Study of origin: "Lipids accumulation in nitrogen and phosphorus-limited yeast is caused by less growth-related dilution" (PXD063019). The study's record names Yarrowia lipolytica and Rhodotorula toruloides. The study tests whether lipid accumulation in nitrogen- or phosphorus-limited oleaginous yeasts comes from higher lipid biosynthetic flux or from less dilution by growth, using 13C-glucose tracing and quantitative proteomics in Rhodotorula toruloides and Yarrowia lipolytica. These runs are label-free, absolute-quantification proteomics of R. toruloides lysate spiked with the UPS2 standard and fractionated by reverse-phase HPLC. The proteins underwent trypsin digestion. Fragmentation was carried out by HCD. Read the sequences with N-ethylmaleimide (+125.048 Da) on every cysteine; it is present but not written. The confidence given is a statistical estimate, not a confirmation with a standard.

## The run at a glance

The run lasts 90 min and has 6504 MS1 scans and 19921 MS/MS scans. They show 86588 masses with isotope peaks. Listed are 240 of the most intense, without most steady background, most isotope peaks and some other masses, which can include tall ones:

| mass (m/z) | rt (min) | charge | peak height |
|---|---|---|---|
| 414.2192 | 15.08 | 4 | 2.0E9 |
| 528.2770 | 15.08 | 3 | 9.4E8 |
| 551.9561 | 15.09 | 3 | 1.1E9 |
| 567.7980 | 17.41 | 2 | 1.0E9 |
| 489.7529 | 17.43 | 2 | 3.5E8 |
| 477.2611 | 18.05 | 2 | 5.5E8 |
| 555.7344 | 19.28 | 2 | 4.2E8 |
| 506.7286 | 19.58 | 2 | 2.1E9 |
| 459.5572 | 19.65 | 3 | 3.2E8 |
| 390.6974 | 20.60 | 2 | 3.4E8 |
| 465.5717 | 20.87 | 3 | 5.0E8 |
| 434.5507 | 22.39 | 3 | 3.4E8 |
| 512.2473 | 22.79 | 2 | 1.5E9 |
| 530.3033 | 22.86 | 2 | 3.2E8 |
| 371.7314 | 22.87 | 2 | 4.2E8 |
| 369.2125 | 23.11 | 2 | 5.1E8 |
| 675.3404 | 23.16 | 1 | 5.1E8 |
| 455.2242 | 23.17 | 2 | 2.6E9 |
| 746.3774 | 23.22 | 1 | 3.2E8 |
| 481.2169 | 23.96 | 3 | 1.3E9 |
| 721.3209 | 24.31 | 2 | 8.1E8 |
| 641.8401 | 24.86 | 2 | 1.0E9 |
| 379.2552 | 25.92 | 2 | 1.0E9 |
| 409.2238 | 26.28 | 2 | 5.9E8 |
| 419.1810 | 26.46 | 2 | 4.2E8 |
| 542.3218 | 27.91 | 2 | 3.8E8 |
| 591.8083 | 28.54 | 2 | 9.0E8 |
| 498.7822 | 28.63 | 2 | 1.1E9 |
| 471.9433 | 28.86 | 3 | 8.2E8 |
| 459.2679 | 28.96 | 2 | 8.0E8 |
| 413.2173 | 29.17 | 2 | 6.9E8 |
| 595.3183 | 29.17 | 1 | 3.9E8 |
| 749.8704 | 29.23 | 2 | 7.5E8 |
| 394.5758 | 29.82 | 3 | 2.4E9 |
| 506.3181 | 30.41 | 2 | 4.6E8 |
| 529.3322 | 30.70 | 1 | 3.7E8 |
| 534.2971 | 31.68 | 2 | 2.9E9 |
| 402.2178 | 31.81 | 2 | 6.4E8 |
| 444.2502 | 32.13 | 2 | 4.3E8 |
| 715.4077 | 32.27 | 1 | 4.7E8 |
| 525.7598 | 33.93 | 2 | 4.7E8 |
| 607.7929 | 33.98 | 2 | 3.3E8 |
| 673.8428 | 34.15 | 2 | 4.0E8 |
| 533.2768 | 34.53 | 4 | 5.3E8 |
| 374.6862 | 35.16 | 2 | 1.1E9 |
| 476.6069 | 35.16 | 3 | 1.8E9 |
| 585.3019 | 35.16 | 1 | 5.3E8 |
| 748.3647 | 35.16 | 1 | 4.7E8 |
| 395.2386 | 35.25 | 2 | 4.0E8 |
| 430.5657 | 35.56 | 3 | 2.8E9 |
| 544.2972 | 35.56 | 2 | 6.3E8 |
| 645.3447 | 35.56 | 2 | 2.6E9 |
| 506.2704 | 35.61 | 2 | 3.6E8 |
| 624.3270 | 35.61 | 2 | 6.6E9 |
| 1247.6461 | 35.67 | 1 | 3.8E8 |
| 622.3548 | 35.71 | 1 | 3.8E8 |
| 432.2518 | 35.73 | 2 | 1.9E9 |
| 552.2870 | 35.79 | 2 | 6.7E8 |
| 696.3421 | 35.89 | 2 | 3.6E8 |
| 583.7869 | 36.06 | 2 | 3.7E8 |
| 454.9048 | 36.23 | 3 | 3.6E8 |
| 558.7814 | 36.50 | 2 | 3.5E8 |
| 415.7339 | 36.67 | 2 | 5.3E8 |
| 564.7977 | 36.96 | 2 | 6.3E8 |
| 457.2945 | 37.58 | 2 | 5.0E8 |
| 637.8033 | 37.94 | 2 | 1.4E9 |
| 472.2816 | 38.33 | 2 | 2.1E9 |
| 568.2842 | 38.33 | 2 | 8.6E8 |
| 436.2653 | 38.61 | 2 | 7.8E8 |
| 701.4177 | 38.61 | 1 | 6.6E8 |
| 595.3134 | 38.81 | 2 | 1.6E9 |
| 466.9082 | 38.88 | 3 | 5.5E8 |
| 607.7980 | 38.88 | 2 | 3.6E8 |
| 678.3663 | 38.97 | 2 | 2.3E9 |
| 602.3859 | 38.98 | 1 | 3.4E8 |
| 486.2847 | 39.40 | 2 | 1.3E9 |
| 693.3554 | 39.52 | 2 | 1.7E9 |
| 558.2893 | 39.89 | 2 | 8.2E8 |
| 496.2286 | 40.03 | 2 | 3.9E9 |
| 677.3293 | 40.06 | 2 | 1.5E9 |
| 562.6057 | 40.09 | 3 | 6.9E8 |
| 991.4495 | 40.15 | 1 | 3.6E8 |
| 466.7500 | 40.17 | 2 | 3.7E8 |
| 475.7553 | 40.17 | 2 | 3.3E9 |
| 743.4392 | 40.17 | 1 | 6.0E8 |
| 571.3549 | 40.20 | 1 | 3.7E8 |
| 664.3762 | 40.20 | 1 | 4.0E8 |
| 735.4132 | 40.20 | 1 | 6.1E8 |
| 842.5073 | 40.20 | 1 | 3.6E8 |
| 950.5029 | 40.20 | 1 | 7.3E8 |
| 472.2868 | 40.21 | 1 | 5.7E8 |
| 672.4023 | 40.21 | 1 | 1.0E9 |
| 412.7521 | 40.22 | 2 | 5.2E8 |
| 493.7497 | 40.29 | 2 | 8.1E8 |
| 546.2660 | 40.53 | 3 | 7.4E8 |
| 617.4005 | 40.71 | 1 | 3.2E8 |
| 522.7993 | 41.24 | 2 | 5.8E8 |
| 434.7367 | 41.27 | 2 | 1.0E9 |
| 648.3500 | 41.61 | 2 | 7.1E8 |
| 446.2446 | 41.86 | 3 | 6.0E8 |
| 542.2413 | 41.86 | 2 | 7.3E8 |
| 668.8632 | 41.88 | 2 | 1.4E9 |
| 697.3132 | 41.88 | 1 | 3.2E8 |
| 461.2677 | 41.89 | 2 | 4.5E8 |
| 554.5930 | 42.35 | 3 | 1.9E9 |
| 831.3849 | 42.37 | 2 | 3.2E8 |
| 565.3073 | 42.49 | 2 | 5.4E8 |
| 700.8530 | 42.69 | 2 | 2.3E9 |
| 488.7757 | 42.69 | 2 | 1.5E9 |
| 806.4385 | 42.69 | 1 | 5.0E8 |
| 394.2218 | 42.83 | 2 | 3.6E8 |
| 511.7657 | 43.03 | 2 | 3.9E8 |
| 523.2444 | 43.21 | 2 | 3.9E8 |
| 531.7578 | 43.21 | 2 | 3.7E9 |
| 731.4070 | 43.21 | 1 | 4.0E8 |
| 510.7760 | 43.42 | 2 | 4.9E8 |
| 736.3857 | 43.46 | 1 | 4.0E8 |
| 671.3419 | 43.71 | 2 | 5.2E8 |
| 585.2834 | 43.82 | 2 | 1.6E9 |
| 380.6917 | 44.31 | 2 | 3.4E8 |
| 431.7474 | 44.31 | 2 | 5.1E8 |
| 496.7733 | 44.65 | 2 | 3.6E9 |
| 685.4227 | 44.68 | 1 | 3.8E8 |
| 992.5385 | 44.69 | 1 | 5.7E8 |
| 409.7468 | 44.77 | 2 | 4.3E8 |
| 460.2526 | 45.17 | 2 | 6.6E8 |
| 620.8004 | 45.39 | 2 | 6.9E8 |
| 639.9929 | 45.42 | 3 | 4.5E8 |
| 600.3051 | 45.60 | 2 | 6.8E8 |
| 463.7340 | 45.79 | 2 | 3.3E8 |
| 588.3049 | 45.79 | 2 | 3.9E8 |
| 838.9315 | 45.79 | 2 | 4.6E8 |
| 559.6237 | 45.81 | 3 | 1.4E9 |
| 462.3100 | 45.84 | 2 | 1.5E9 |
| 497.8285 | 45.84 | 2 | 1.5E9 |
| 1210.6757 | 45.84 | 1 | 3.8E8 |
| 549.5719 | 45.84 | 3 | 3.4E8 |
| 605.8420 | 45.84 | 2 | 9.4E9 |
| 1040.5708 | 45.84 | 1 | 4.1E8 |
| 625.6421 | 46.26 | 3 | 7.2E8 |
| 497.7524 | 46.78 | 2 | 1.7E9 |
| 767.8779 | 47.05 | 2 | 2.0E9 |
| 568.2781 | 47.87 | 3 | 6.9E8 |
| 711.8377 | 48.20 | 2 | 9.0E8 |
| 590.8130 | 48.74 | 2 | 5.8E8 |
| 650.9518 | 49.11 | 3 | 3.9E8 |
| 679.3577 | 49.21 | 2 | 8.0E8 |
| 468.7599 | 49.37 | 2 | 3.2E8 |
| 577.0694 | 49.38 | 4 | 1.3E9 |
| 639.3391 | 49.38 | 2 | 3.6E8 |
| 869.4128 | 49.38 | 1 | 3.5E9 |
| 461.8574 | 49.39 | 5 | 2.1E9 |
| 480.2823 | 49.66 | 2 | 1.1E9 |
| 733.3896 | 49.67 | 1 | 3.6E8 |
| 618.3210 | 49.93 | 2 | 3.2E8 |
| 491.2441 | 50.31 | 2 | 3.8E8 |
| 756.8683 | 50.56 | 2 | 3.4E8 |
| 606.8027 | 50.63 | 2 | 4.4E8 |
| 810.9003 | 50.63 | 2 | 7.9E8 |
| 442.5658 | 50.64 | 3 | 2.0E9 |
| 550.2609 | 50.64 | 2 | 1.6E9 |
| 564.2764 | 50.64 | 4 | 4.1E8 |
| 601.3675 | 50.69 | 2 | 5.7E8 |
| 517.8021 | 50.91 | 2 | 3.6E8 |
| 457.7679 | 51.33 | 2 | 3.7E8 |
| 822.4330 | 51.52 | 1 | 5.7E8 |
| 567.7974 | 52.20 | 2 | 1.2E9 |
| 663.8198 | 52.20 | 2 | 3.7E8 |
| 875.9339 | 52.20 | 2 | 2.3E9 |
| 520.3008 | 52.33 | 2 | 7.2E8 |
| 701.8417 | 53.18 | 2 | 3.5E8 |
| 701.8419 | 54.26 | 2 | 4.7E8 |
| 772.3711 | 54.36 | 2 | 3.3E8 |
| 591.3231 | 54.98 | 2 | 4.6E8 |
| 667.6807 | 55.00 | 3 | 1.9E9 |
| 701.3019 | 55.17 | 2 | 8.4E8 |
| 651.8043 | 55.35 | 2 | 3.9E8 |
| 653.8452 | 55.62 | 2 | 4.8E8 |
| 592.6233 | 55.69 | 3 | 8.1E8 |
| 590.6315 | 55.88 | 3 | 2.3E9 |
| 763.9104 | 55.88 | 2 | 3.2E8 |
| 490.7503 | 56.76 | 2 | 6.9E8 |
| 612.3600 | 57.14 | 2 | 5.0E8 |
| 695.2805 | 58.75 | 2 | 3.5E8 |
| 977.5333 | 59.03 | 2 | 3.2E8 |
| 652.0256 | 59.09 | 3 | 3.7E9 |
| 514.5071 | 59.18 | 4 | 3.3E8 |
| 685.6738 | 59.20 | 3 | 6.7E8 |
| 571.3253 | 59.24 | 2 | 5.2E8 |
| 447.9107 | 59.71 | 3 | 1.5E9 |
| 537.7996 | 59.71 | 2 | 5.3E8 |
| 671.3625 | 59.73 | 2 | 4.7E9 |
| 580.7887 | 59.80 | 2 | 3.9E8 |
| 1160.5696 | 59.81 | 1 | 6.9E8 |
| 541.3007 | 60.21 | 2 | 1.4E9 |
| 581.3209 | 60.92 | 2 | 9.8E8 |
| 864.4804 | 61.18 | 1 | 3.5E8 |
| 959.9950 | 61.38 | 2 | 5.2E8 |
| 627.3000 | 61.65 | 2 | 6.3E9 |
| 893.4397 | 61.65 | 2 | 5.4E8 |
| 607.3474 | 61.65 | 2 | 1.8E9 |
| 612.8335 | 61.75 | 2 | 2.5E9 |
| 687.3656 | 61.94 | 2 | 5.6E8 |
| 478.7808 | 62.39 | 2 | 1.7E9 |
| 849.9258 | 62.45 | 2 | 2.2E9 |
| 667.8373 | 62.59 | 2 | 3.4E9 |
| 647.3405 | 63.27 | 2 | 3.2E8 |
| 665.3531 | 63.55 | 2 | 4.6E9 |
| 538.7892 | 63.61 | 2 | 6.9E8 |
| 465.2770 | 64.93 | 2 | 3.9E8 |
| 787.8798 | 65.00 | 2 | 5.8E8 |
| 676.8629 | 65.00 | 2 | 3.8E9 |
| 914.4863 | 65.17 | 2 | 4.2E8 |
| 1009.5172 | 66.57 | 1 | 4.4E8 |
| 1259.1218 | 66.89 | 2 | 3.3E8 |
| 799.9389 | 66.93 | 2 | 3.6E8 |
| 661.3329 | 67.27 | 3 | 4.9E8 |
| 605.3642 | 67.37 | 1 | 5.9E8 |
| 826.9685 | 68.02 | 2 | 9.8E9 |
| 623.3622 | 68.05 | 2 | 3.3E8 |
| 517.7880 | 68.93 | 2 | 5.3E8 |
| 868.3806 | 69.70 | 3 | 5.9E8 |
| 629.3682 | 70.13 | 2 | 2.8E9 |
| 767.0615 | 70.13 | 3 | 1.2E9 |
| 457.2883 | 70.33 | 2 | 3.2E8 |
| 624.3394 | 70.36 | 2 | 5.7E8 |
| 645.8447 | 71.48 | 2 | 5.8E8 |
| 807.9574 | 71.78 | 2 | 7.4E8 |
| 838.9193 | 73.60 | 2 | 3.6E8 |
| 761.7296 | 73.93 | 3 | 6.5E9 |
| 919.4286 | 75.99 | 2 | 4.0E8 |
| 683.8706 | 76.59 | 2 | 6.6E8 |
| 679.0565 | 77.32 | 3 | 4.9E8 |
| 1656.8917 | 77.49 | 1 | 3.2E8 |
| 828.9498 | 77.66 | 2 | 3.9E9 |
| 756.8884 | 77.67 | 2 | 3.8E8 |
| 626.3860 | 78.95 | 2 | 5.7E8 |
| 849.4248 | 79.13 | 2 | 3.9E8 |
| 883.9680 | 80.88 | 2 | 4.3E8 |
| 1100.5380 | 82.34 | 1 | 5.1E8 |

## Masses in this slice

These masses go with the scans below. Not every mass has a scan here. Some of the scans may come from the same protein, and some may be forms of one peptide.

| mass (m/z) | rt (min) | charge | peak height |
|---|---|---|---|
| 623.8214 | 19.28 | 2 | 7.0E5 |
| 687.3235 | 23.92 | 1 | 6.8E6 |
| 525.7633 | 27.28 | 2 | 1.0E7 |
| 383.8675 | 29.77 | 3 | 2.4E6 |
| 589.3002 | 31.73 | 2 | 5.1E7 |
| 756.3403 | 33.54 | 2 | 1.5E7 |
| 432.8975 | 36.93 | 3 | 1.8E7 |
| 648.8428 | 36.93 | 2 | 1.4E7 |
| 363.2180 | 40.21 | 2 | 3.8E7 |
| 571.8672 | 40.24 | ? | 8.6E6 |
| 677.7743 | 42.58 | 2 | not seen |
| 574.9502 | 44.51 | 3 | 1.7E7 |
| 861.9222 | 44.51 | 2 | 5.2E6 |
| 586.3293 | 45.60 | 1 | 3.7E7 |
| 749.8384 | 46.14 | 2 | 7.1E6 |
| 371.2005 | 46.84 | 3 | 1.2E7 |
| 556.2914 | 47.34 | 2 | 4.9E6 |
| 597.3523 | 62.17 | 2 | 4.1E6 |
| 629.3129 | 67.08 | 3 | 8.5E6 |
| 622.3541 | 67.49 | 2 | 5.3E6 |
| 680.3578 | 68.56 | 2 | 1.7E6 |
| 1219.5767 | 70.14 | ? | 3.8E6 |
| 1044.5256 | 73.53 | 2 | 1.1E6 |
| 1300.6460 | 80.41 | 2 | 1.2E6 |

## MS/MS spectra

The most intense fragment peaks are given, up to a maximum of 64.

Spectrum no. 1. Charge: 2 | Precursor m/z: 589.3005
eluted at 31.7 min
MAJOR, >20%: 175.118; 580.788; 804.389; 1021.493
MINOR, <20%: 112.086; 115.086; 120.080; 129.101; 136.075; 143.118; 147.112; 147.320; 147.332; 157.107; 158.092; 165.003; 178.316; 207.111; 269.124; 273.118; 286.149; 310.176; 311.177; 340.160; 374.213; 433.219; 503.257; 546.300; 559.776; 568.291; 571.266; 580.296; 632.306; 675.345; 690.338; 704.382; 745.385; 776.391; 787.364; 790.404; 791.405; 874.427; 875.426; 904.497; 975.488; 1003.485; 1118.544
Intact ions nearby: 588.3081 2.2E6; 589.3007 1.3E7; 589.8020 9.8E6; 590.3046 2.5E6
Interpreted peaks: 175.12 -> y1 +R, 374.21 -> y3 +AQ, 503.26 -> y4 +E, 745.39 -> y6 +LE, 874.43 -> y7 +E, 1021.49 -> y8 +F, 433.22 -> b3 +RFE, 546.30 -> b4 +L, 675.35 -> b5 +E, 804.39 -> b6 +E, 875.43 -> b7 +A, 1003.49 -> b8 +Q, 157.11 -> y1-H2O, 158.09 -> y1-NH3, 286.15 -> y2-NH3, 787.36 -> b6-NH3, 776.39 -> a6, 975.49 -> a8, 580.30 -> prec-H2O++, 580.79 -> prec-NH3++, 112.09 -> imm(R-NH3), 120.08 -> imm(F)
Best candidate: RFELEEAQR
Posterior probability: 99%
Source protein: BY PROTMAP: gi|472585379|gb|EMS22933.1| heat shock protein/chaperonin [Rhodosporidium toruloides NP11] gi|647399511|emb|CDR44349.1| RHTO0S09e02938g1_1 [Rhodosporidium toruloides] (FGENESH: predicted gene_11.224, A0A0K3CMG5)

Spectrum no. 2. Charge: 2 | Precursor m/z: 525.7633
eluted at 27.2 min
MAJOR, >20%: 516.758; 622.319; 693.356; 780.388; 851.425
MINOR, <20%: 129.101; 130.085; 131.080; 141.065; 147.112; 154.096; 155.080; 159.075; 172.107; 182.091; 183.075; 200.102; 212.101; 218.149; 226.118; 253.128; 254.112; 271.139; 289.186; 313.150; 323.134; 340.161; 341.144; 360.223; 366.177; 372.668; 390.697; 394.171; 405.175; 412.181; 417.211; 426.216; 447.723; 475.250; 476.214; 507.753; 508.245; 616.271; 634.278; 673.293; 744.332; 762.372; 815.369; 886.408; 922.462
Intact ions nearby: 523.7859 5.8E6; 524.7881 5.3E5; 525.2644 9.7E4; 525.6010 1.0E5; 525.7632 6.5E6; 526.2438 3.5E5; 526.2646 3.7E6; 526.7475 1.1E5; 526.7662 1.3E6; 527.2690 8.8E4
Interpreted peaks: 147.11 -> y1 +K, 218.15 -> y2 +A, 289.19 -> y3 +A, 360.22 -> y4 +A, 475.25 -> y5 +D, 622.32 -> y6 +F, 693.36 -> y7 +A, 780.39 -> y8 +S, 390.70 -> y8++, 851.43 -> y9 +A, 426.22 -> y9++, 922.46 -> y10 +A, 200.10 -> b2 +QA, 271.14 -> b3 +A, 129.10 -> y1-H2O, 130.09 -> y1-NH3, 762.37 -> y8-H2O, 417.21 -> y9-H2O++, 182.09 -> b2-H2O, 183.08 -> b2-NH3, 253.13 -> b3-H2O, 254.11 -> b3-NH3, 340.16 -> b4-H2O, 341.14 -> b4-NH3, 412.18 -> b5-NH3, 673.29 -> b7-H2O, 744.33 -> b8-H2O, 815.37 -> b9-H2O, 886.41 -> b10-H2O, 172.11 -> a2, 516.76 -> prec-H2O++, 131.08 -> int(AS-CO), 141.07 -> int(AS-H2O), 159.08 -> int(AS), 405.18 -> int(AFDA)
Best candidate: QAASAFDAAAK
Posterior probability: 99%
Source protein: Chromatin-remodeling ATPase INO80 (FGENESH: predicted gene_5.318, A0A0K3CEC2)

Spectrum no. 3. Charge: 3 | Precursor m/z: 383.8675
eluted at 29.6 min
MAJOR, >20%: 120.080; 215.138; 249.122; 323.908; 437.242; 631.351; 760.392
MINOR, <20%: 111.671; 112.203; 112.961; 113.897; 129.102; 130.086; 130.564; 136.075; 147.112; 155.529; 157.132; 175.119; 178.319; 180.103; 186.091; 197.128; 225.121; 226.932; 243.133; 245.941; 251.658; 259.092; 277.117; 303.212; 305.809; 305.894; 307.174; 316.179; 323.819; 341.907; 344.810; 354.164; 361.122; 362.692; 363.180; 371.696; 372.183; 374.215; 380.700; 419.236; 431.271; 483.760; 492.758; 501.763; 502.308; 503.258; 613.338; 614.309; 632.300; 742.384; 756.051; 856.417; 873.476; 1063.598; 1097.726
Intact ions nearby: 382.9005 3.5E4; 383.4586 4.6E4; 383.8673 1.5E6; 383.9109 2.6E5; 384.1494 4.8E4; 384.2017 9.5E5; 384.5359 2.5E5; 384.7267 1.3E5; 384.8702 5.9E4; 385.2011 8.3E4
Interpreted peaks: 147.11 -> y1 +K, 303.21 -> y2 +R, 431.27 -> y3 +Q, 502.31 -> y4 +A, 251.66 -> y4++, 631.35 -> y5 +E, 316.18 -> y5++, 760.39 -> y6 +E, 380.70 -> y6++, 873.48 -> y7 +L, 437.24 -> y7++, 501.76 -> y8++ +E, 277.12 -> b2 +FE, 129.10 -> y1-H2O, 130.09 -> y1-NH3, 613.34 -> y5-H2O, 307.17 -> y5-H2O++, 742.38 -> y6-H2O, 371.70 -> y6-H2O++, 372.18 -> y6-NH3++, 492.76 -> y8-H2O++, 249.12 -> a2, 215.14 -> int(EL-CO), 225.12 -> int(EL-H2O), 243.13 -> int(EL), 259.09 -> int(EE), 120.08 -> imm(F)
Best candidate: FELEEAQRK
Posterior probability: 99%
Source protein: BY PROTMAP: gi|472585379|gb|EMS22933.1| heat shock protein/chaperonin [Rhodosporidium toruloides NP11] gi|647399511|emb|CDR44349.1| RHTO0S09e02938g1_1 [Rhodosporidium toruloides] (FGENESH: predicted gene_11.224, A0A0K3CMG5)

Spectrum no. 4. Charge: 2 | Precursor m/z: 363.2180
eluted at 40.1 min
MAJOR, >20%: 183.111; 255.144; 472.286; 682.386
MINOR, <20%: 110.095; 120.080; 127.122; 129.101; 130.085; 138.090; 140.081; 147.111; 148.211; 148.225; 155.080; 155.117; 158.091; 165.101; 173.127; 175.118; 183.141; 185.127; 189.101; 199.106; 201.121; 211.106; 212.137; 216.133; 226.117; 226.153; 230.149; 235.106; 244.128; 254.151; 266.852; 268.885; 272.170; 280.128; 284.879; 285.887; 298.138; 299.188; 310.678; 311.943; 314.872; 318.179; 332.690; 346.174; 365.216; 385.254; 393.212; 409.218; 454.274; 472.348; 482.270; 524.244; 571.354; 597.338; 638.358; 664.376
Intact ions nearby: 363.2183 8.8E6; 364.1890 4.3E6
Interpreted peaks: -
Best candidate: unassigned

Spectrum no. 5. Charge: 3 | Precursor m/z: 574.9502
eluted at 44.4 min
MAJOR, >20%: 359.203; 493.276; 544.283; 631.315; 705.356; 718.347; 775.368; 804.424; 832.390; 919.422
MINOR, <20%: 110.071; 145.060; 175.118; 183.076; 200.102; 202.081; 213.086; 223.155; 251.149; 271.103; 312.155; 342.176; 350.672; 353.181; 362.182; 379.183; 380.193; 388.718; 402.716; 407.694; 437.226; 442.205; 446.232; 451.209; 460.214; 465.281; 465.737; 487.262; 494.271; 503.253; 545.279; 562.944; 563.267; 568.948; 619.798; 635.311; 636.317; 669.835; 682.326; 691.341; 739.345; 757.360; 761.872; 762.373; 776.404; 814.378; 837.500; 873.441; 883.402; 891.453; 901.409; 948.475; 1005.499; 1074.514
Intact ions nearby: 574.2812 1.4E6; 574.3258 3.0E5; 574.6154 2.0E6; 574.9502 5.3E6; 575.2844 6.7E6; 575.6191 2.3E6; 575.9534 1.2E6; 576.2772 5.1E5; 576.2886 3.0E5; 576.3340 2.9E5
Interpreted peaks: 175.12 -> y1 +R, 359.20 -> y3 +PS, 487.26 -> y4 +Q, 544.28 -> y5 +G, 631.32 -> y6 +S, 718.35 -> y7 +S, 775.37 -> y8 +G, 832.39 -> y9 +G, 919.42 -> y10 +S, 460.21 -> y10++, 251.15 -> b2 +HI, 380.19 -> b3 +E, 493.28 -> b4 +L, 705.36 -> b6 +PD, 353.18 -> b6++, 804.42 -> b7 +V, 402.72 -> b7++, 891.45 -> b8 +S, 446.23 -> b8++, 948.48 -> b9 +G, 1005.50 -> b10 +G, 503.25 -> b10++, 342.18 -> y3-NH3, 350.67 -> y7-H2O++, 757.36 -> y8-H2O, 379.18 -> y8-H2O++, 814.38 -> y9-H2O, 407.69 -> y9-H2O++, 901.41 -> y10-H2O, 451.21 -> y10-H2O++, 362.18 -> b3-H2O, 873.44 -> b8-H2O, 437.23 -> b8-H2O++, 465.74 -> b9-H2O++, 1074.51 -> b11-H2O, 223.16 -> a2, 465.28 -> a4, 568.95 -> prec-H2O+++, 145.06 -> int(SG), 202.08 -> int(SGG), 213.09 -> int(PD), 312.16 -> int(PDV), 110.07 -> imm(H)
Best candidate: HIELPDVSGGSSGQPSR
Posterior probability: 99%
Source protein: BY PROTMAP: gi|472580749|gb|EMS18527.1| AMP-activated protein kinase beta subunit [Rhodosporidium toruloides NP11] gi|647402975|emb|CDR49163.1| RHTO0S23e02014g1_1 [Rhodosporidium toruloides] (FGENESH: predicted gene_1.14, A0A0K3C5N9)

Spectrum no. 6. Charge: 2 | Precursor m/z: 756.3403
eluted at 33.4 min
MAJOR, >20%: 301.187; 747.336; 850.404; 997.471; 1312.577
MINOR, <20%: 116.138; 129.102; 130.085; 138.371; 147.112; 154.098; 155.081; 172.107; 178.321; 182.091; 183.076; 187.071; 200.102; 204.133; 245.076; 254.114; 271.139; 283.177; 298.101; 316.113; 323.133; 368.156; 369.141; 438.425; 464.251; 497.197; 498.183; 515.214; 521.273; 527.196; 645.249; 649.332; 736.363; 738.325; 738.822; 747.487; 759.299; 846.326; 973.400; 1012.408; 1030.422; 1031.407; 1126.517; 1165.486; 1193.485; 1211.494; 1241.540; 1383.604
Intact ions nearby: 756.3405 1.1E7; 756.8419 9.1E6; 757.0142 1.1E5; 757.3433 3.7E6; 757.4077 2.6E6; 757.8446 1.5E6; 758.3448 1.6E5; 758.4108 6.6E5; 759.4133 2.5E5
Interpreted peaks: 147.11 -> y1 +K, 204.13 -> y2 +G, 301.19 -> y3 +P, 464.25 -> y4 +Y, 521.27 -> y5 +G, 649.33 -> y6 +Q, 736.36 -> y7 +S, 850.40 -> y8 +N, 997.47 -> y9 +F, 1126.52 -> y10 +E, 1241.54 -> y11 +D, 1312.58 -> y12 +A, 1383.60 -> y13 +A, 200.10 -> b2 +QA, 271.14 -> b3 +A, 515.21 -> b5 +DE, 1211.49 -> b11, 129.10 -> y1-H2O, 130.09 -> y1-NH3, 283.18 -> y3-H2O, 182.09 -> b2-H2O, 183.08 -> b2-NH3, 254.11 -> b3-NH3, 368.16 -> b4-H2O, 369.14 -> b4-NH3, 497.20 -> b5-H2O, 498.18 -> b5-NH3, 645.25 -> b6-NH3, 759.30 -> b7-NH3, 846.33 -> b8-NH3, 973.40 -> b9-H2O, 1030.42 -> b10-H2O, 1031.41 -> b10-NH3, 1193.49 -> b11-H2O, 172.11 -> a2, 747.34 -> prec-H2O++, 155.08 -> int(PG), 187.07 -> int(AD), 245.08 -> int(DE), 298.10 -> int(ADE-H2O), 316.11 -> int(ADE)
Best candidate: QAADEFNSQGYPGK
Posterior probability: 99%
Source protein: Short chain dehydrogenase/reductase family (FGENESH: predicted gene_14.140, A0A0K3CM47)

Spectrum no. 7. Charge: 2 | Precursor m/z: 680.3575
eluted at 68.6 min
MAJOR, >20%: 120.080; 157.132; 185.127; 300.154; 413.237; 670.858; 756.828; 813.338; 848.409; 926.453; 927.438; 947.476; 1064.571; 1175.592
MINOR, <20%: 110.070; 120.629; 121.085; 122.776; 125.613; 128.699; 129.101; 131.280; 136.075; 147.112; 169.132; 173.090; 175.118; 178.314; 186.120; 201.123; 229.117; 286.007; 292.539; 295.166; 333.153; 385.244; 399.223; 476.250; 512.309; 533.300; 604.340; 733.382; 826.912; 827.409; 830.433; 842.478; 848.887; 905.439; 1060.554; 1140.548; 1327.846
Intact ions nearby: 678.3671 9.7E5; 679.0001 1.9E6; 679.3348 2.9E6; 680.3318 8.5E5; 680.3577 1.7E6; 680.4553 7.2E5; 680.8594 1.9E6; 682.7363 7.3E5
Interpreted peaks: 175.12 -> y1 +R, 533.30 -> y5, 604.34 -> y6 +A, 733.38 -> y7 +E, 848.41 -> y8 +D, 947.48 -> y9 +V, 1060.55 -> y10 +L, 1175.59 -> y11 +D, 185.13 -> b2 +AI, 300.15 -> b3 +D, 413.24 -> b4 +L, 512.31 -> b5 +V, 827.41 -> b8 +DEA, 157.13 -> a2, 385.24 -> a4, 201.12 -> int(SL), 229.12 -> int(ID)
Best candidate: AIDLVDEASASLR
Posterior probability: 99%
Source protein: BY PROTMAP: gi|472585379|gb|EMS22933.1| heat shock protein/chaperonin [Rhodosporidium toruloides NP11] gi|647399511|emb|CDR44349.1| RHTO0S09e02938g1_1 [Rhodosporidium toruloides] (FGENESH: predicted gene_11.224, A0A0K3CMG5)

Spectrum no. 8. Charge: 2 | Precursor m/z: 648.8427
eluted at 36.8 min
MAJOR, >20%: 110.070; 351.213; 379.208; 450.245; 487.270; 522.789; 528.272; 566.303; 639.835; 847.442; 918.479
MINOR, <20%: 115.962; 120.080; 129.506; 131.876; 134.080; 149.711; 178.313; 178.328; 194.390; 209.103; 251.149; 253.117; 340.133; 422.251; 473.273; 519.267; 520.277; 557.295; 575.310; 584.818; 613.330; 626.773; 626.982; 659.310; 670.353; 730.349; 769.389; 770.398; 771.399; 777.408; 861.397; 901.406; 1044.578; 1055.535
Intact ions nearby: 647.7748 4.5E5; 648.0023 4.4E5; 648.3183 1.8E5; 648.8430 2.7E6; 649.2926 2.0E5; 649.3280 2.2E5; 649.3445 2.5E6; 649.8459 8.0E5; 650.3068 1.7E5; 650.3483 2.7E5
Interpreted peaks: 253.12 -> y2 +SF, 520.28 -> y5 +PVA, 847.44 -> y8 +GNR, 918.48 -> y9 +A, 1055.54 -> y10 +H, 528.27 -> y10++, 584.82 -> y11++ +L, 613.33 -> y12++ +G, 379.21 -> b4, 450.25 -> b5 +A, 777.41 -> b8 +GNR, 487.27 -> b10++ +PV, 1044.58 -> b11 +A, 522.79 -> b11++, 566.30 -> b12++ +S, 519.27 -> y10-H2O++, 557.30 -> b12-H2O++, 351.21 -> a4, 422.25 -> a5, 639.84 -> prec-H2O++, 209.10 -> int(HA), 251.15 -> int(LH), 110.07 -> imm(H), 120.08 -> imm(F)
Best candidate: AGLHAGNRPVASF
Posterior probability: 99%
Source protein: BY PROTMAP: gi|472585379|gb|EMS22933.1| heat shock protein/chaperonin [Rhodosporidium toruloides NP11] gi|647399511|emb|CDR44349.1| RHTO0S09e02938g1_1 [Rhodosporidium toruloides] (FGENESH: predicted gene_11.224, A0A0K3CMG5)

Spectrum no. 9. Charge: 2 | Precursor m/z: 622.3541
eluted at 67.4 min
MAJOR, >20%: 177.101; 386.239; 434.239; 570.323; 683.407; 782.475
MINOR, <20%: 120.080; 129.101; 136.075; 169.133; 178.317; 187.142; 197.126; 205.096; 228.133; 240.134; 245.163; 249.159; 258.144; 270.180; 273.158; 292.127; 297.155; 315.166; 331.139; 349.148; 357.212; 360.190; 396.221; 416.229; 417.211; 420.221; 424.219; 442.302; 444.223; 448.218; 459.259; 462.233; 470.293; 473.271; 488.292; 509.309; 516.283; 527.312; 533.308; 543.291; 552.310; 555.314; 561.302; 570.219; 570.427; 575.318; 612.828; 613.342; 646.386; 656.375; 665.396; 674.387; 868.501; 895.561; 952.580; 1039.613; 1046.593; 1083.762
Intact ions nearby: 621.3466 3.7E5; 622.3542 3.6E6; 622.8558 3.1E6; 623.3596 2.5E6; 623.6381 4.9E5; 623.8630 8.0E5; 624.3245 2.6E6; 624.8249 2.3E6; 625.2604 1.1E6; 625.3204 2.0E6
Interpreted peaks: 386.24 -> y4, 473.27 -> y5 +S, 570.32 -> y6 +P, 683.41 -> y7 +L, 782.48 -> y8 +V, 895.56 -> y9 +L, 952.58 -> y10 +G, 1039.61 -> y11 +S, 205.10 -> b2 +GF, 292.13 -> b3 +S, 349.15 -> b4 +G, 462.23 -> b5 +L, 561.30 -> b6 +V, 674.39 -> b7 +L, 129.10 -> y1-H2O, 552.31 -> y6-H2O, 665.40 -> y7-H2O, 331.14 -> b4-H2O, 444.22 -> b5-H2O, 543.29 -> b6-H2O, 656.38 -> b7-H2O, 177.10 -> a2, 434.24 -> a5, 533.31 -> a6, 646.39 -> a7, 240.13 -> int(PAA), 258.14 -> int(SGL), 270.18 -> int(GLV), 357.21 -> int(SGLV), 424.22 -> int(PSPAA), 120.08 -> imm(F)
Best candidate: GFSGLVLPSPAAK
Posterior probability: 99%
Source protein: Chromatin-remodeling ATPase INO80 (FGENESH: predicted gene_5.318, A0A0K3CEC2)

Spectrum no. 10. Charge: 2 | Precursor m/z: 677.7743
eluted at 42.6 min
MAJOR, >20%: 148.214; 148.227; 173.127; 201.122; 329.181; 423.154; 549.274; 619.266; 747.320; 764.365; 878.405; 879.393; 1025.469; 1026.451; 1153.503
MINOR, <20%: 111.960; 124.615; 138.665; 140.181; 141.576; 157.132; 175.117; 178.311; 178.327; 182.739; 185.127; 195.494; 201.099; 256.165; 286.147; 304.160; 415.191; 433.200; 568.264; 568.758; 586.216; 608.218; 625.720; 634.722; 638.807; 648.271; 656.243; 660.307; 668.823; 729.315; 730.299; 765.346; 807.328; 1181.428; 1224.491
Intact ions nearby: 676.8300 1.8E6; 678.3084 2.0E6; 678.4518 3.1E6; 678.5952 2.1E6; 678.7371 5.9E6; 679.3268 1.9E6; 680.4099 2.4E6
Interpreted peaks: -
Best candidate: no confident match

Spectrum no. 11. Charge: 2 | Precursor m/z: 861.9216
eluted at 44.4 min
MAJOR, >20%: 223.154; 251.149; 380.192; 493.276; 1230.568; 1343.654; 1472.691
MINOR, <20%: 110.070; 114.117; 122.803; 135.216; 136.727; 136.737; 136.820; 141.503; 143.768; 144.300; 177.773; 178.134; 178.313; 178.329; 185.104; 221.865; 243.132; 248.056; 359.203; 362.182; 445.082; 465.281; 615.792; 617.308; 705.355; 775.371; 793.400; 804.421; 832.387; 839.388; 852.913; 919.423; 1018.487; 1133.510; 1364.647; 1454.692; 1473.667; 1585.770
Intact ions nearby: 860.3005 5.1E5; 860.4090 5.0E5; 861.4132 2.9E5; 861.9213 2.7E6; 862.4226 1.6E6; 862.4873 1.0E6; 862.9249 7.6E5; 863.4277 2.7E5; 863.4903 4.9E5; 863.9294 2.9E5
Same neutral mass as scan 5, in a different charge state and at about the same time. Shared peaks include that scan's b3, b4, b6, b7, y3, y8, y9 and y10.
Interpreted peaks: 359.20 -> y3 +PSR, 775.37 -> y8, 832.39 -> y9 +G, 919.42 -> y10 +S, 1018.49 -> y11 +V, 1133.51 -> y12 +D, 1230.57 -> y13 +P, 615.79 -> y13++, 1343.65 -> y14 +L, 1472.69 -> y15 +E, 1585.77 -> y16 +I, 793.40 -> y16++, 251.15 -> b2 +HI, 380.19 -> b3 +E, 493.28 -> b4 +L, 705.36 -> b6 +PD, 804.42 -> b7 +V, 1364.65 -> b14, 1454.69 -> y15-H2O, 362.18 -> b3-H2O, 223.15 -> a2, 465.28 -> a4, 852.91 -> prec-H2O++, 243.13 -> int(IE), 110.07 -> imm(H)
Best candidate: HIELPDVSGGSSGQPSR
Posterior probability: 99%
Source protein: BY PROTMAP: gi|472580749|gb|EMS18527.1| AMP-activated protein kinase beta subunit [Rhodosporidium toruloides NP11] gi|647402975|emb|CDR49163.1| RHTO0S23e02014g1_1 [Rhodosporidium toruloides] (FGENESH: predicted gene_1.14, A0A0K3C5N9)

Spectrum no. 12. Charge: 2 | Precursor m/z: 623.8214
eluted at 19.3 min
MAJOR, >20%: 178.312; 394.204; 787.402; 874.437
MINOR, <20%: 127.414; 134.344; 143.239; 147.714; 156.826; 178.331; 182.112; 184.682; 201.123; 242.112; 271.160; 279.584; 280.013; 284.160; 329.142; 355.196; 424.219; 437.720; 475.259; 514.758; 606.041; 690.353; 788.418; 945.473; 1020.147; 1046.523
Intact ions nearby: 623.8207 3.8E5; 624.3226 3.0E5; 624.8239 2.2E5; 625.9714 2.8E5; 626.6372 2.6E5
Interpreted peaks: -
Best candidate: no confident match

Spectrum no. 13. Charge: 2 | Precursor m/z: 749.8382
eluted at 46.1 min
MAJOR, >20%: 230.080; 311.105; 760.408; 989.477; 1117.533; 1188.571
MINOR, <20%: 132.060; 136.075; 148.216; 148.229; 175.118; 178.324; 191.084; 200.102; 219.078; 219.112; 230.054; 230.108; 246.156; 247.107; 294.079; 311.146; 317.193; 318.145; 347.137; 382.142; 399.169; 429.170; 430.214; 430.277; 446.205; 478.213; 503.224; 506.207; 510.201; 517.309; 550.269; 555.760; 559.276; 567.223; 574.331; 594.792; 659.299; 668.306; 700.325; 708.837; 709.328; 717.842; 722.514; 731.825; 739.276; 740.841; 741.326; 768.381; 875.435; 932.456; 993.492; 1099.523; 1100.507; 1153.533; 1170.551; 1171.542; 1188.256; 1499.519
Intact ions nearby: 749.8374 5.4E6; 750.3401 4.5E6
Interpreted peaks: 175.12 -> y1 +R, 246.16 -> y2 +A, 317.19 -> y3 +A, 430.28 -> y4 +I, 517.31 -> y5 +S, 574.33 -> y6 +G, 760.41 -> y7 +W, 875.44 -> y8 +D, 932.46 -> y9 +G, 989.48 -> y10 +G, 1117.53 -> y11 +Q, 559.28 -> y11++, 1188.57 -> y12 +A, 594.79 -> y12++, 668.31 -> y13++ +M[Oxidation], 311.11 -> b2 +YM[Oxidation], 382.14 -> b3 +A, 510.20 -> b4 +Q, 567.22 -> b5 +G, 739.28 -> b7 +GD, 1099.52 -> y11-H2O, 1100.51 -> y11-NH3, 550.27 -> y11-H2O++, 1171.54 -> y12-NH3, 659.30 -> y13-H2O++, 247.11 -> b2-CH4SO, 318.15 -> b3-CH4SO, 446.21 -> b4-CH4SO, 503.22 -> b5-CH4SO, 717.84 -> prec-CH4SO++, 740.84 -> prec-H2O++, 741.33 -> prec-NH3++, 191.08 -> int(M[Oxidation]A-CO), 200.10 -> int(AQ), 219.08 -> int(M[Oxidation]A), 347.14 -> int(M[Oxidation]AQ), 136.08 -> imm(Y)
Best candidate: YM[Oxidation]AQGGDWGSIAAR
Posterior probability: 99%
Source protein: Epoxide hydrolase (AAT19DRAFT_12468, A0A2T0AGD5)

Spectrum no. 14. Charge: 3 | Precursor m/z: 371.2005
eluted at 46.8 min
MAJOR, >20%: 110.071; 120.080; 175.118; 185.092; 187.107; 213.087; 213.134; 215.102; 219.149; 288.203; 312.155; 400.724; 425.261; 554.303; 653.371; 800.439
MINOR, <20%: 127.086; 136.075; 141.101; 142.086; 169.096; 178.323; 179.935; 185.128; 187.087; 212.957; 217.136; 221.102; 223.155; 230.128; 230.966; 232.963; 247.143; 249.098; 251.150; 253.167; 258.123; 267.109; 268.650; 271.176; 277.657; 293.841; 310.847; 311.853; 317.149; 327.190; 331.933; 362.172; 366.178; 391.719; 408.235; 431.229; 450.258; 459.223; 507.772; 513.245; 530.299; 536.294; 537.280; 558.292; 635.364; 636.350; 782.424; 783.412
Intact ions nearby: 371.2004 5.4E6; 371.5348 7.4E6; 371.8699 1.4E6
Interpreted peaks: 175.12 -> y1 +R, 288.20 -> y2 +L, 425.26 -> y3 +H, 213.13 -> y3++, 554.30 -> y4 +E, 277.66 -> y4++, 653.37 -> y5 +V, 327.19 -> y5++, 800.44 -> y6 +F, 400.72 -> y6++, 450.26 -> y7++ +V, 507.77 -> y8++ +D, 213.09 -> b2 +PD, 312.16 -> b3 +V, 459.22 -> b4 +F, 558.29 -> b5 +V, 271.18 -> y2-NH3, 408.24 -> y3-NH3, 536.29 -> y4-H2O, 537.28 -> y4-NH3, 268.65 -> y4-H2O++, 635.36 -> y5-H2O, 636.35 -> y5-NH3, 782.42 -> y6-H2O, 783.41 -> y6-NH3, 391.72 -> y6-H2O++, 185.09 -> a2, 431.23 -> a4, 530.30 -> a5, 187.11 -> int(DV-CO), 215.10 -> int(DV), 219.15 -> int(VF-CO), 223.16 -> int(HL-CO), 247.14 -> int(VF), 249.10 -> int(EH-H2O), 251.15 -> int(HL), 267.11 -> int(EH), 362.17 -> int(DVF), 366.18 -> int(VEH), 513.25 -> int(FVEH), 110.07 -> imm(H), 120.08 -> imm(F)
Best candidate: PDVFVEHLR
Posterior probability: 99%
Source protein: Epoxide hydrolase (AAT19DRAFT_12468, A0A2T0AGD5)

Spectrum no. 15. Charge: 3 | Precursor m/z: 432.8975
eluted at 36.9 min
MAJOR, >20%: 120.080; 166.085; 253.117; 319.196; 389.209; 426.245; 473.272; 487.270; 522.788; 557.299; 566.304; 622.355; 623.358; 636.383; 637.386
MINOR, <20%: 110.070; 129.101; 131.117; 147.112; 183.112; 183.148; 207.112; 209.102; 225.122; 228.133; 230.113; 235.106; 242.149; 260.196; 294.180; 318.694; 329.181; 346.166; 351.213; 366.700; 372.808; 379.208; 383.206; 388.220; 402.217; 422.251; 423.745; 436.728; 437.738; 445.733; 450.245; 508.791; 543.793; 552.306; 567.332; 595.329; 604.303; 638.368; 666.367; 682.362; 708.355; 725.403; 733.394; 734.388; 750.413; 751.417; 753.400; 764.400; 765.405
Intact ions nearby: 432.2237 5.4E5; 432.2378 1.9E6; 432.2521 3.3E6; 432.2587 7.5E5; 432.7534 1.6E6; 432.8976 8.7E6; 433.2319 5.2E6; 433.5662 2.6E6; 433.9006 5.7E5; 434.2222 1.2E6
Same neutral mass as scan 8, at another charge and at about the same time. Shared peaks include scan 8's b4, b5, b10++, b11++, b12++ and y2.
Interpreted peaks: 166.09 -> y1 +F, 253.12 -> y2 +S, 242.15 -> b3 +AGL, 379.21 -> b4 +H, 450.25 -> b5 +A, 389.21 -> b8++ +GNR, 437.74 -> b9++ +P, 487.27 -> b10++ +V, 522.79 -> b11++ +A, 566.30 -> b12++ +S, 235.11 -> y2-H2O, 557.30 -> b12-H2O++, 351.21 -> a4, 422.25 -> a5, 209.10 -> int(HA), 110.07 -> imm(H), 120.08 -> imm(F)
Best candidate: AGLHAGNRPVASF
Posterior probability: 99%
Source protein: BY PROTMAP: gi|472585379|gb|EMS22933.1| heat shock protein/chaperonin [Rhodosporidium toruloides NP11] gi|647399511|emb|CDR44349.1| RHTO0S09e02938g1_1 [Rhodosporidium toruloides] (FGENESH: predicted gene_11.224, A0A0K3CMG5)

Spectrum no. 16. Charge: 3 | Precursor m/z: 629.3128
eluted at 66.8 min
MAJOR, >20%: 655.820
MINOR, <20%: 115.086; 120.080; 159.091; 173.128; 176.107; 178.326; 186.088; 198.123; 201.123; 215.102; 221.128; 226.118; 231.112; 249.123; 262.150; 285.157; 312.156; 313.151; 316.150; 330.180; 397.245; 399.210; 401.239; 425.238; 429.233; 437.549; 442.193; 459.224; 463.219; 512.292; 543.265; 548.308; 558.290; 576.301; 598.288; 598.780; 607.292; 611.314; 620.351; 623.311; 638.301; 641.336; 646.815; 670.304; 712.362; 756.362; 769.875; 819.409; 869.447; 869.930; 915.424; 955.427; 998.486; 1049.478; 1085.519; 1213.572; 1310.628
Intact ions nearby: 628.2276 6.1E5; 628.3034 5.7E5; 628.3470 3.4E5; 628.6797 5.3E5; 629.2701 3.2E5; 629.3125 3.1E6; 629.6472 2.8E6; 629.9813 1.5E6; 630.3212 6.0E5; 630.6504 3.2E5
Interpreted peaks: 262.15 -> y2 +SR, 399.21 -> y3 +H, 512.29 -> y4 +L, 641.34 -> y5 +E, 756.36 -> y6 +D, 869.45 -> y7 +L, 998.49 -> y8 +E, 1085.52 -> y9 +S, 543.27 -> y9++, 1213.57 -> y10 +Q, 607.29 -> y10++, 1310.63 -> y11 +P, 655.82 -> y11++, 712.36 -> y12++ +I, 769.88 -> y13++ +D, 819.41 -> y14++ +V, 869.93 -> y15++ +T, 249.12 -> b2 +FT, 463.22 -> b4 +VD, 576.30 -> b5 +I, 598.29 -> y10-H2O++, 598.78 -> y10-NH3++, 646.82 -> y11-H2O++, 231.11 -> b2-H2O, 330.18 -> b3-H2O, 558.29 -> b5-H2O, 221.13 -> a2, 548.31 -> a5, 623.31 -> prec-H2O+++, 173.13 -> int(TV-CO), 198.12 -> int(PQ-CO), 201.12 -> int(TV), 215.10 -> int(VD), 226.12 -> int(PQ), 313.15 -> int(PQS), 316.15 -> int(TVD), 425.24 -> int(VDIP), 429.23 -> int(TVDI), 442.19 -> int(PQSE), 670.30 -> int(PQSELD), 120.08 -> imm(F)
Best candidate: FTVDIPQSELDELHSR
Posterior probability: 99%
Source protein: Epoxide hydrolase (AAT19DRAFT_12468, A0A2T0AGD5)

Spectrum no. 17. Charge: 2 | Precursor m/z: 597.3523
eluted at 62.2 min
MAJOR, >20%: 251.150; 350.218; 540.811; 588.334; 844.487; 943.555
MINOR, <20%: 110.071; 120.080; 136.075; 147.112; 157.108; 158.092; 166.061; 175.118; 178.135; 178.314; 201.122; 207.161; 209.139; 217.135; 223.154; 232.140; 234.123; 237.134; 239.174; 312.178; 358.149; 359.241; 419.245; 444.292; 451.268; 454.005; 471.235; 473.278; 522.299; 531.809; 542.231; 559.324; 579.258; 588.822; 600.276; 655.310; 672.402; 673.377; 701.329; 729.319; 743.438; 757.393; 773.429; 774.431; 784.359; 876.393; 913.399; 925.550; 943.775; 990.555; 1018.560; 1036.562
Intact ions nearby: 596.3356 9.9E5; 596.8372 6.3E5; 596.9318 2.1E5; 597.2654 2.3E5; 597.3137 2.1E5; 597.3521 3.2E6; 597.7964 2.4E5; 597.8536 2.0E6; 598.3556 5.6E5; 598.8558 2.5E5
Interpreted peaks: 175.12 -> y1 +R, 232.14 -> y2 +G, 444.29 -> y4 +VL, 559.32 -> y5 +D, 672.40 -> y6 +L, 743.44 -> y7 +A, 844.49 -> y8 +T, 943.56 -> y9 +V, 540.81 -> y10++ +H, 251.15 -> b2 +LH, 350.22 -> b3 +V, 451.27 -> b4 +T, 522.30 -> b5 +A, 157.11 -> y1-H2O, 158.09 -> y1-NH3, 925.55 -> y9-H2O, 531.81 -> y10-H2O++, 223.15 -> a2, 201.12 -> int(VT), 209.14 -> int(HV-CO), 237.13 -> int(HV), 110.07 -> imm(H)
Best candidate: LHVTALDVLGR
Posterior probability: 99%
Source protein: 60S ribosome subunit biogenesis protein NIP7 (RHTO0S_05e10902g, A0A061ATT5)

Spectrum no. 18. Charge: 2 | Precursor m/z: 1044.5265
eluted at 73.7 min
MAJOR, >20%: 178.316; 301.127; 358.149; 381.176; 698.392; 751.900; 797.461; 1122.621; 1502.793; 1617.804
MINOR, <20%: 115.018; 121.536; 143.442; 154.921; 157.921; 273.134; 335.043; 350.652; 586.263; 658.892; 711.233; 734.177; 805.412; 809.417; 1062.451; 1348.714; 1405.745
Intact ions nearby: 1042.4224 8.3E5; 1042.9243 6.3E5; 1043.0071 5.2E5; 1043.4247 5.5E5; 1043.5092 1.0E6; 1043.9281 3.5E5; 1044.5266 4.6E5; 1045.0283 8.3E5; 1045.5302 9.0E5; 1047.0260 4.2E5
Interpreted peaks: 698.39 -> y6, 797.46 -> y7 +V, 1122.62 -> y10 +PEV, 1348.71 -> y12 +PE, 1405.75 -> y13 +G, 1502.79 -> y14 +P, 751.90 -> y14++, 1617.80 -> y15 +D, 809.42 -> y15++, 301.13 -> b2 +NW, 358.15 -> b3 +G, 586.26 -> b5 +ID, 273.13 -> a2, 381.18 -> int(PGPE)
Best candidate: NWGIDPGPEPEVVPLQQGR
Posterior probability: 99%
Source protein: BY PROTMAP: gi|472581057|gb|EMS18812.1| ubiquitin-protein ligase Sel1/Ubx2 [Rhodosporidium toruloides NP11] gi|647403173|emb|CDR49331.1| RHTO0S25e01464g1_1 [Rhodosporidium toruloides] (FGENESH: predicted gene_9.370, A0A0K3CJR6)

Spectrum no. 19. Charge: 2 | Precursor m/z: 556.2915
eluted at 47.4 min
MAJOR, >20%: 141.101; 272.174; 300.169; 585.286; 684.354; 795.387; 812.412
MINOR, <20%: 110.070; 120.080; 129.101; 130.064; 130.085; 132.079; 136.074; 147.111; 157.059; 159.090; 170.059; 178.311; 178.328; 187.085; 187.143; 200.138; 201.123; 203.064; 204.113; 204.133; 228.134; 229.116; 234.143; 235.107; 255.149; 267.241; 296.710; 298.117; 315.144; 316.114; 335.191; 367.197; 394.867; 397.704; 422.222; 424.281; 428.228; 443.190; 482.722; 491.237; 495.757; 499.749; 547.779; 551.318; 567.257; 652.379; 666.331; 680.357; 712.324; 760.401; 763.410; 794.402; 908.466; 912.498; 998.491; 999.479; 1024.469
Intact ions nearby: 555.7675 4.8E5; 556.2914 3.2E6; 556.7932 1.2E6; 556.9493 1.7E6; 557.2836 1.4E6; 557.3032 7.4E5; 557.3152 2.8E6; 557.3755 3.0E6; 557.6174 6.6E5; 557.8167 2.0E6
Interpreted peaks: 147.11 -> y1 +K, 234.14 -> y2 +S, 335.19 -> y3 +T, 422.22 -> y4 +S, 585.29 -> y5 +Y, 684.35 -> y6 +V, 812.41 -> y7 +Q, 998.49 -> y8 +W, 499.75 -> y8++, 300.17 -> b2 +LW, 428.23 -> b3 +Q, 129.10 -> y1-H2O, 130.09 -> y1-NH3, 794.40 -> y7-H2O, 795.39 -> y7-NH3, 397.70 -> y7-H2O++, 491.24 -> y8-NH3++, 272.17 -> a2, 547.78 -> prec-NH3++, 200.14 -> int(QV-CO), 228.13 -> int(QV), 315.14 -> int(WQ), 136.07 -> imm(Y), 159.09 -> imm(W)
Best candidate: LWQVYSTSK
Posterior probability: 99%
Source protein: Condensin complex subunit 1 (FGENESH: predicted gene_18.102, A0A0K3CST1)

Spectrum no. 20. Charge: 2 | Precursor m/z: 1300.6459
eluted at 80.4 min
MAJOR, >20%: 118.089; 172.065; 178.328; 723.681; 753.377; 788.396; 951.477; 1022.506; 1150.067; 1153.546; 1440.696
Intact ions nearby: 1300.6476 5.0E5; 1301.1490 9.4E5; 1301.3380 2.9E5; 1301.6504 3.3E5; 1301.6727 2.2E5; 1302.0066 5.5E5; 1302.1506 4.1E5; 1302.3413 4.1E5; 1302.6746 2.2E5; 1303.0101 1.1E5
Interpreted peaks: 753.38 -> y7, 951.48 -> y9 +PT, 1022.51 -> y10 +A, 1153.55 -> y11 +M, 1440.70 -> y14 +SSI, 1150.07 -> y23++
Best candidate: VTTPQTSFAGAVSSIMAPTPPGEEPK
Posterior probability: 60%
Source protein: BY PROTMAP: gi|472580749|gb|EMS18527.1| AMP-activated protein kinase beta subunit [Rhodosporidium toruloides NP11] gi|647402975|emb|CDR49163.1| RHTO0S23e02014g1_1 [Rhodosporidium toruloides] (FGENESH: predicted gene_1.14, A0A0K3C5N9), if the peptide is right

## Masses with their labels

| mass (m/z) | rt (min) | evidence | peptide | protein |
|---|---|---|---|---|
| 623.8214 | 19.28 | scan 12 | unlabelled | - |
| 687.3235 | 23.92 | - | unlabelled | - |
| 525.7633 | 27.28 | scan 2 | QAASAFDAAAK | Chromatin-remodeling ATPase INO80 (A0A0K3CEC2) |
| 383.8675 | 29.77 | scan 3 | FELEEAQRK | BY PROTMAP: gi|472585379|gb|EMS22933.1| heat shock protein/chaperonin [Rhodosporidium toruloides NP11] gi|647399511|emb|CDR44349.1| RHTO0S09e02938g1_1 [Rhodosporidium toruloides] (A0A0K3CMG5) |
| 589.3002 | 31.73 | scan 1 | RFELEEAQR | BY PROTMAP: gi|472585379|gb|EMS22933.1| heat shock protein/chaperonin [Rhodosporidium toruloides NP11] gi|647399511|emb|CDR44349.1| RHTO0S09e02938g1_1 [Rhodosporidium toruloides] (A0A0K3CMG5) |
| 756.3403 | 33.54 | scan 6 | QAADEFNSQGYPGK | Short chain dehydrogenase/reductase family (A0A0K3CM47) |
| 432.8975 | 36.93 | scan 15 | AGLHAGNRPVASF | BY PROTMAP: gi|472585379|gb|EMS22933.1| heat shock protein/chaperonin [Rhodosporidium toruloides NP11] gi|647399511|emb|CDR44349.1| RHTO0S09e02938g1_1 [Rhodosporidium toruloides] (A0A0K3CMG5) |
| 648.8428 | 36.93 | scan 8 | AGLHAGNRPVASF | BY PROTMAP: gi|472585379|gb|EMS22933.1| heat shock protein/chaperonin [Rhodosporidium toruloides NP11] gi|647399511|emb|CDR44349.1| RHTO0S09e02938g1_1 [Rhodosporidium toruloides] (A0A0K3CMG5) |
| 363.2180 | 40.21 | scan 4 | unlabelled | - |
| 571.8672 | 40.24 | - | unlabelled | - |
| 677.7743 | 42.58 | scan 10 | unlabelled | - |
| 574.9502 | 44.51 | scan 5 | HIELPDVSGGSSGQPSR | BY PROTMAP: gi|472580749|gb|EMS18527.1| AMP-activated protein kinase beta subunit [Rhodosporidium toruloides NP11] gi|647402975|emb|CDR49163.1| RHTO0S23e02014g1_1 [Rhodosporidium toruloides] (A0A0K3C5N9) |
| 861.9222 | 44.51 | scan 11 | HIELPDVSGGSSGQPSR | BY PROTMAP: gi|472580749|gb|EMS18527.1| AMP-activated protein kinase beta subunit [Rhodosporidium toruloides NP11] gi|647402975|emb|CDR49163.1| RHTO0S23e02014g1_1 [Rhodosporidium toruloides] (A0A0K3C5N9) |
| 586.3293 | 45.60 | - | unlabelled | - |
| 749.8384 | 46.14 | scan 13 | YM[Oxidation]AQGGDWGSIAAR | Epoxide hydrolase (A0A2T0AGD5) |
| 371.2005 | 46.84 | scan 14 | PDVFVEHLR | Epoxide hydrolase (A0A2T0AGD5) |
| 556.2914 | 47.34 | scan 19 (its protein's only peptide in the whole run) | LWQVYSTSK | Condensin complex subunit 1 (A0A0K3CST1) (rests on one peptide) |
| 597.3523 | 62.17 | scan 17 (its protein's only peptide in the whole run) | LHVTALDVLGR | 60S ribosome subunit biogenesis protein NIP7 (A0A061ATT5) (rests on one peptide) |
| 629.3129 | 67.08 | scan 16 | FTVDIPQSELDELHSR | Epoxide hydrolase (A0A2T0AGD5) |
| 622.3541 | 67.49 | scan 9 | GFSGLVLPSPAAK | Chromatin-remodeling ATPase INO80 (A0A0K3CEC2) |
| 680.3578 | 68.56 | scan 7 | AIDLVDEASASLR | BY PROTMAP: gi|472585379|gb|EMS22933.1| heat shock protein/chaperonin [Rhodosporidium toruloides NP11] gi|647399511|emb|CDR44349.1| RHTO0S09e02938g1_1 [Rhodosporidium toruloides] (A0A0K3CMG5) |
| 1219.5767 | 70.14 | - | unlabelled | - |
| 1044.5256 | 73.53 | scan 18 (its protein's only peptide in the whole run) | NWGIDPGPEPEVVPLQQGR | BY PROTMAP: gi|472581057|gb|EMS18812.1| ubiquitin-protein ligase Sel1/Ubx2 [Rhodosporidium toruloides NP11] gi|647403173|emb|CDR49331.1| RHTO0S25e01464g1_1 [Rhodosporidium toruloides] (A0A0K3CJR6) (rests on one peptide) |
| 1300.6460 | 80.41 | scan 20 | VTTPQTSFAGAVSSIMAPTPPGEEPK (uncertain) | BY PROTMAP: gi|472580749|gb|EMS18527.1| AMP-activated protein kinase beta subunit [Rhodosporidium toruloides NP11] gi|647402975|emb|CDR49163.1| RHTO0S23e02014g1_1 [Rhodosporidium toruloides] (A0A0K3C5N9), if the peptide is right |

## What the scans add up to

- Scans 1, 3, 7, 8 and 15: 4 peptides of BY PROTMAP: gi|472585379|gb|EMS22933.1| heat shock protein/chaperonin [Rhodosporidium toruloides NP11] gi|647399511|emb|CDR44349.1| RHTO0S09e02938g1_1 [Rhodosporidium toruloides] (FGENESH: predicted gene_11.224, A0A0K3CMG5). These scans cover residues 319-331, 412-421 and 515-527 of its 826 residues.
- Scans 2 and 9: 2 peptides of Chromatin-remodeling ATPase INO80 (FGENESH: predicted gene_5.318, A0A0K3CEC2). These scans cover residues 626-636 and 1124-1136 of its 1591 residues.
- Scans 13, 14 and 16: 3 peptides of Epoxide hydrolase (AAT19DRAFT_12468, A0A2T0AGD5). These scans cover residues 13-28, 184-197 and 395-403 of its 412 residues.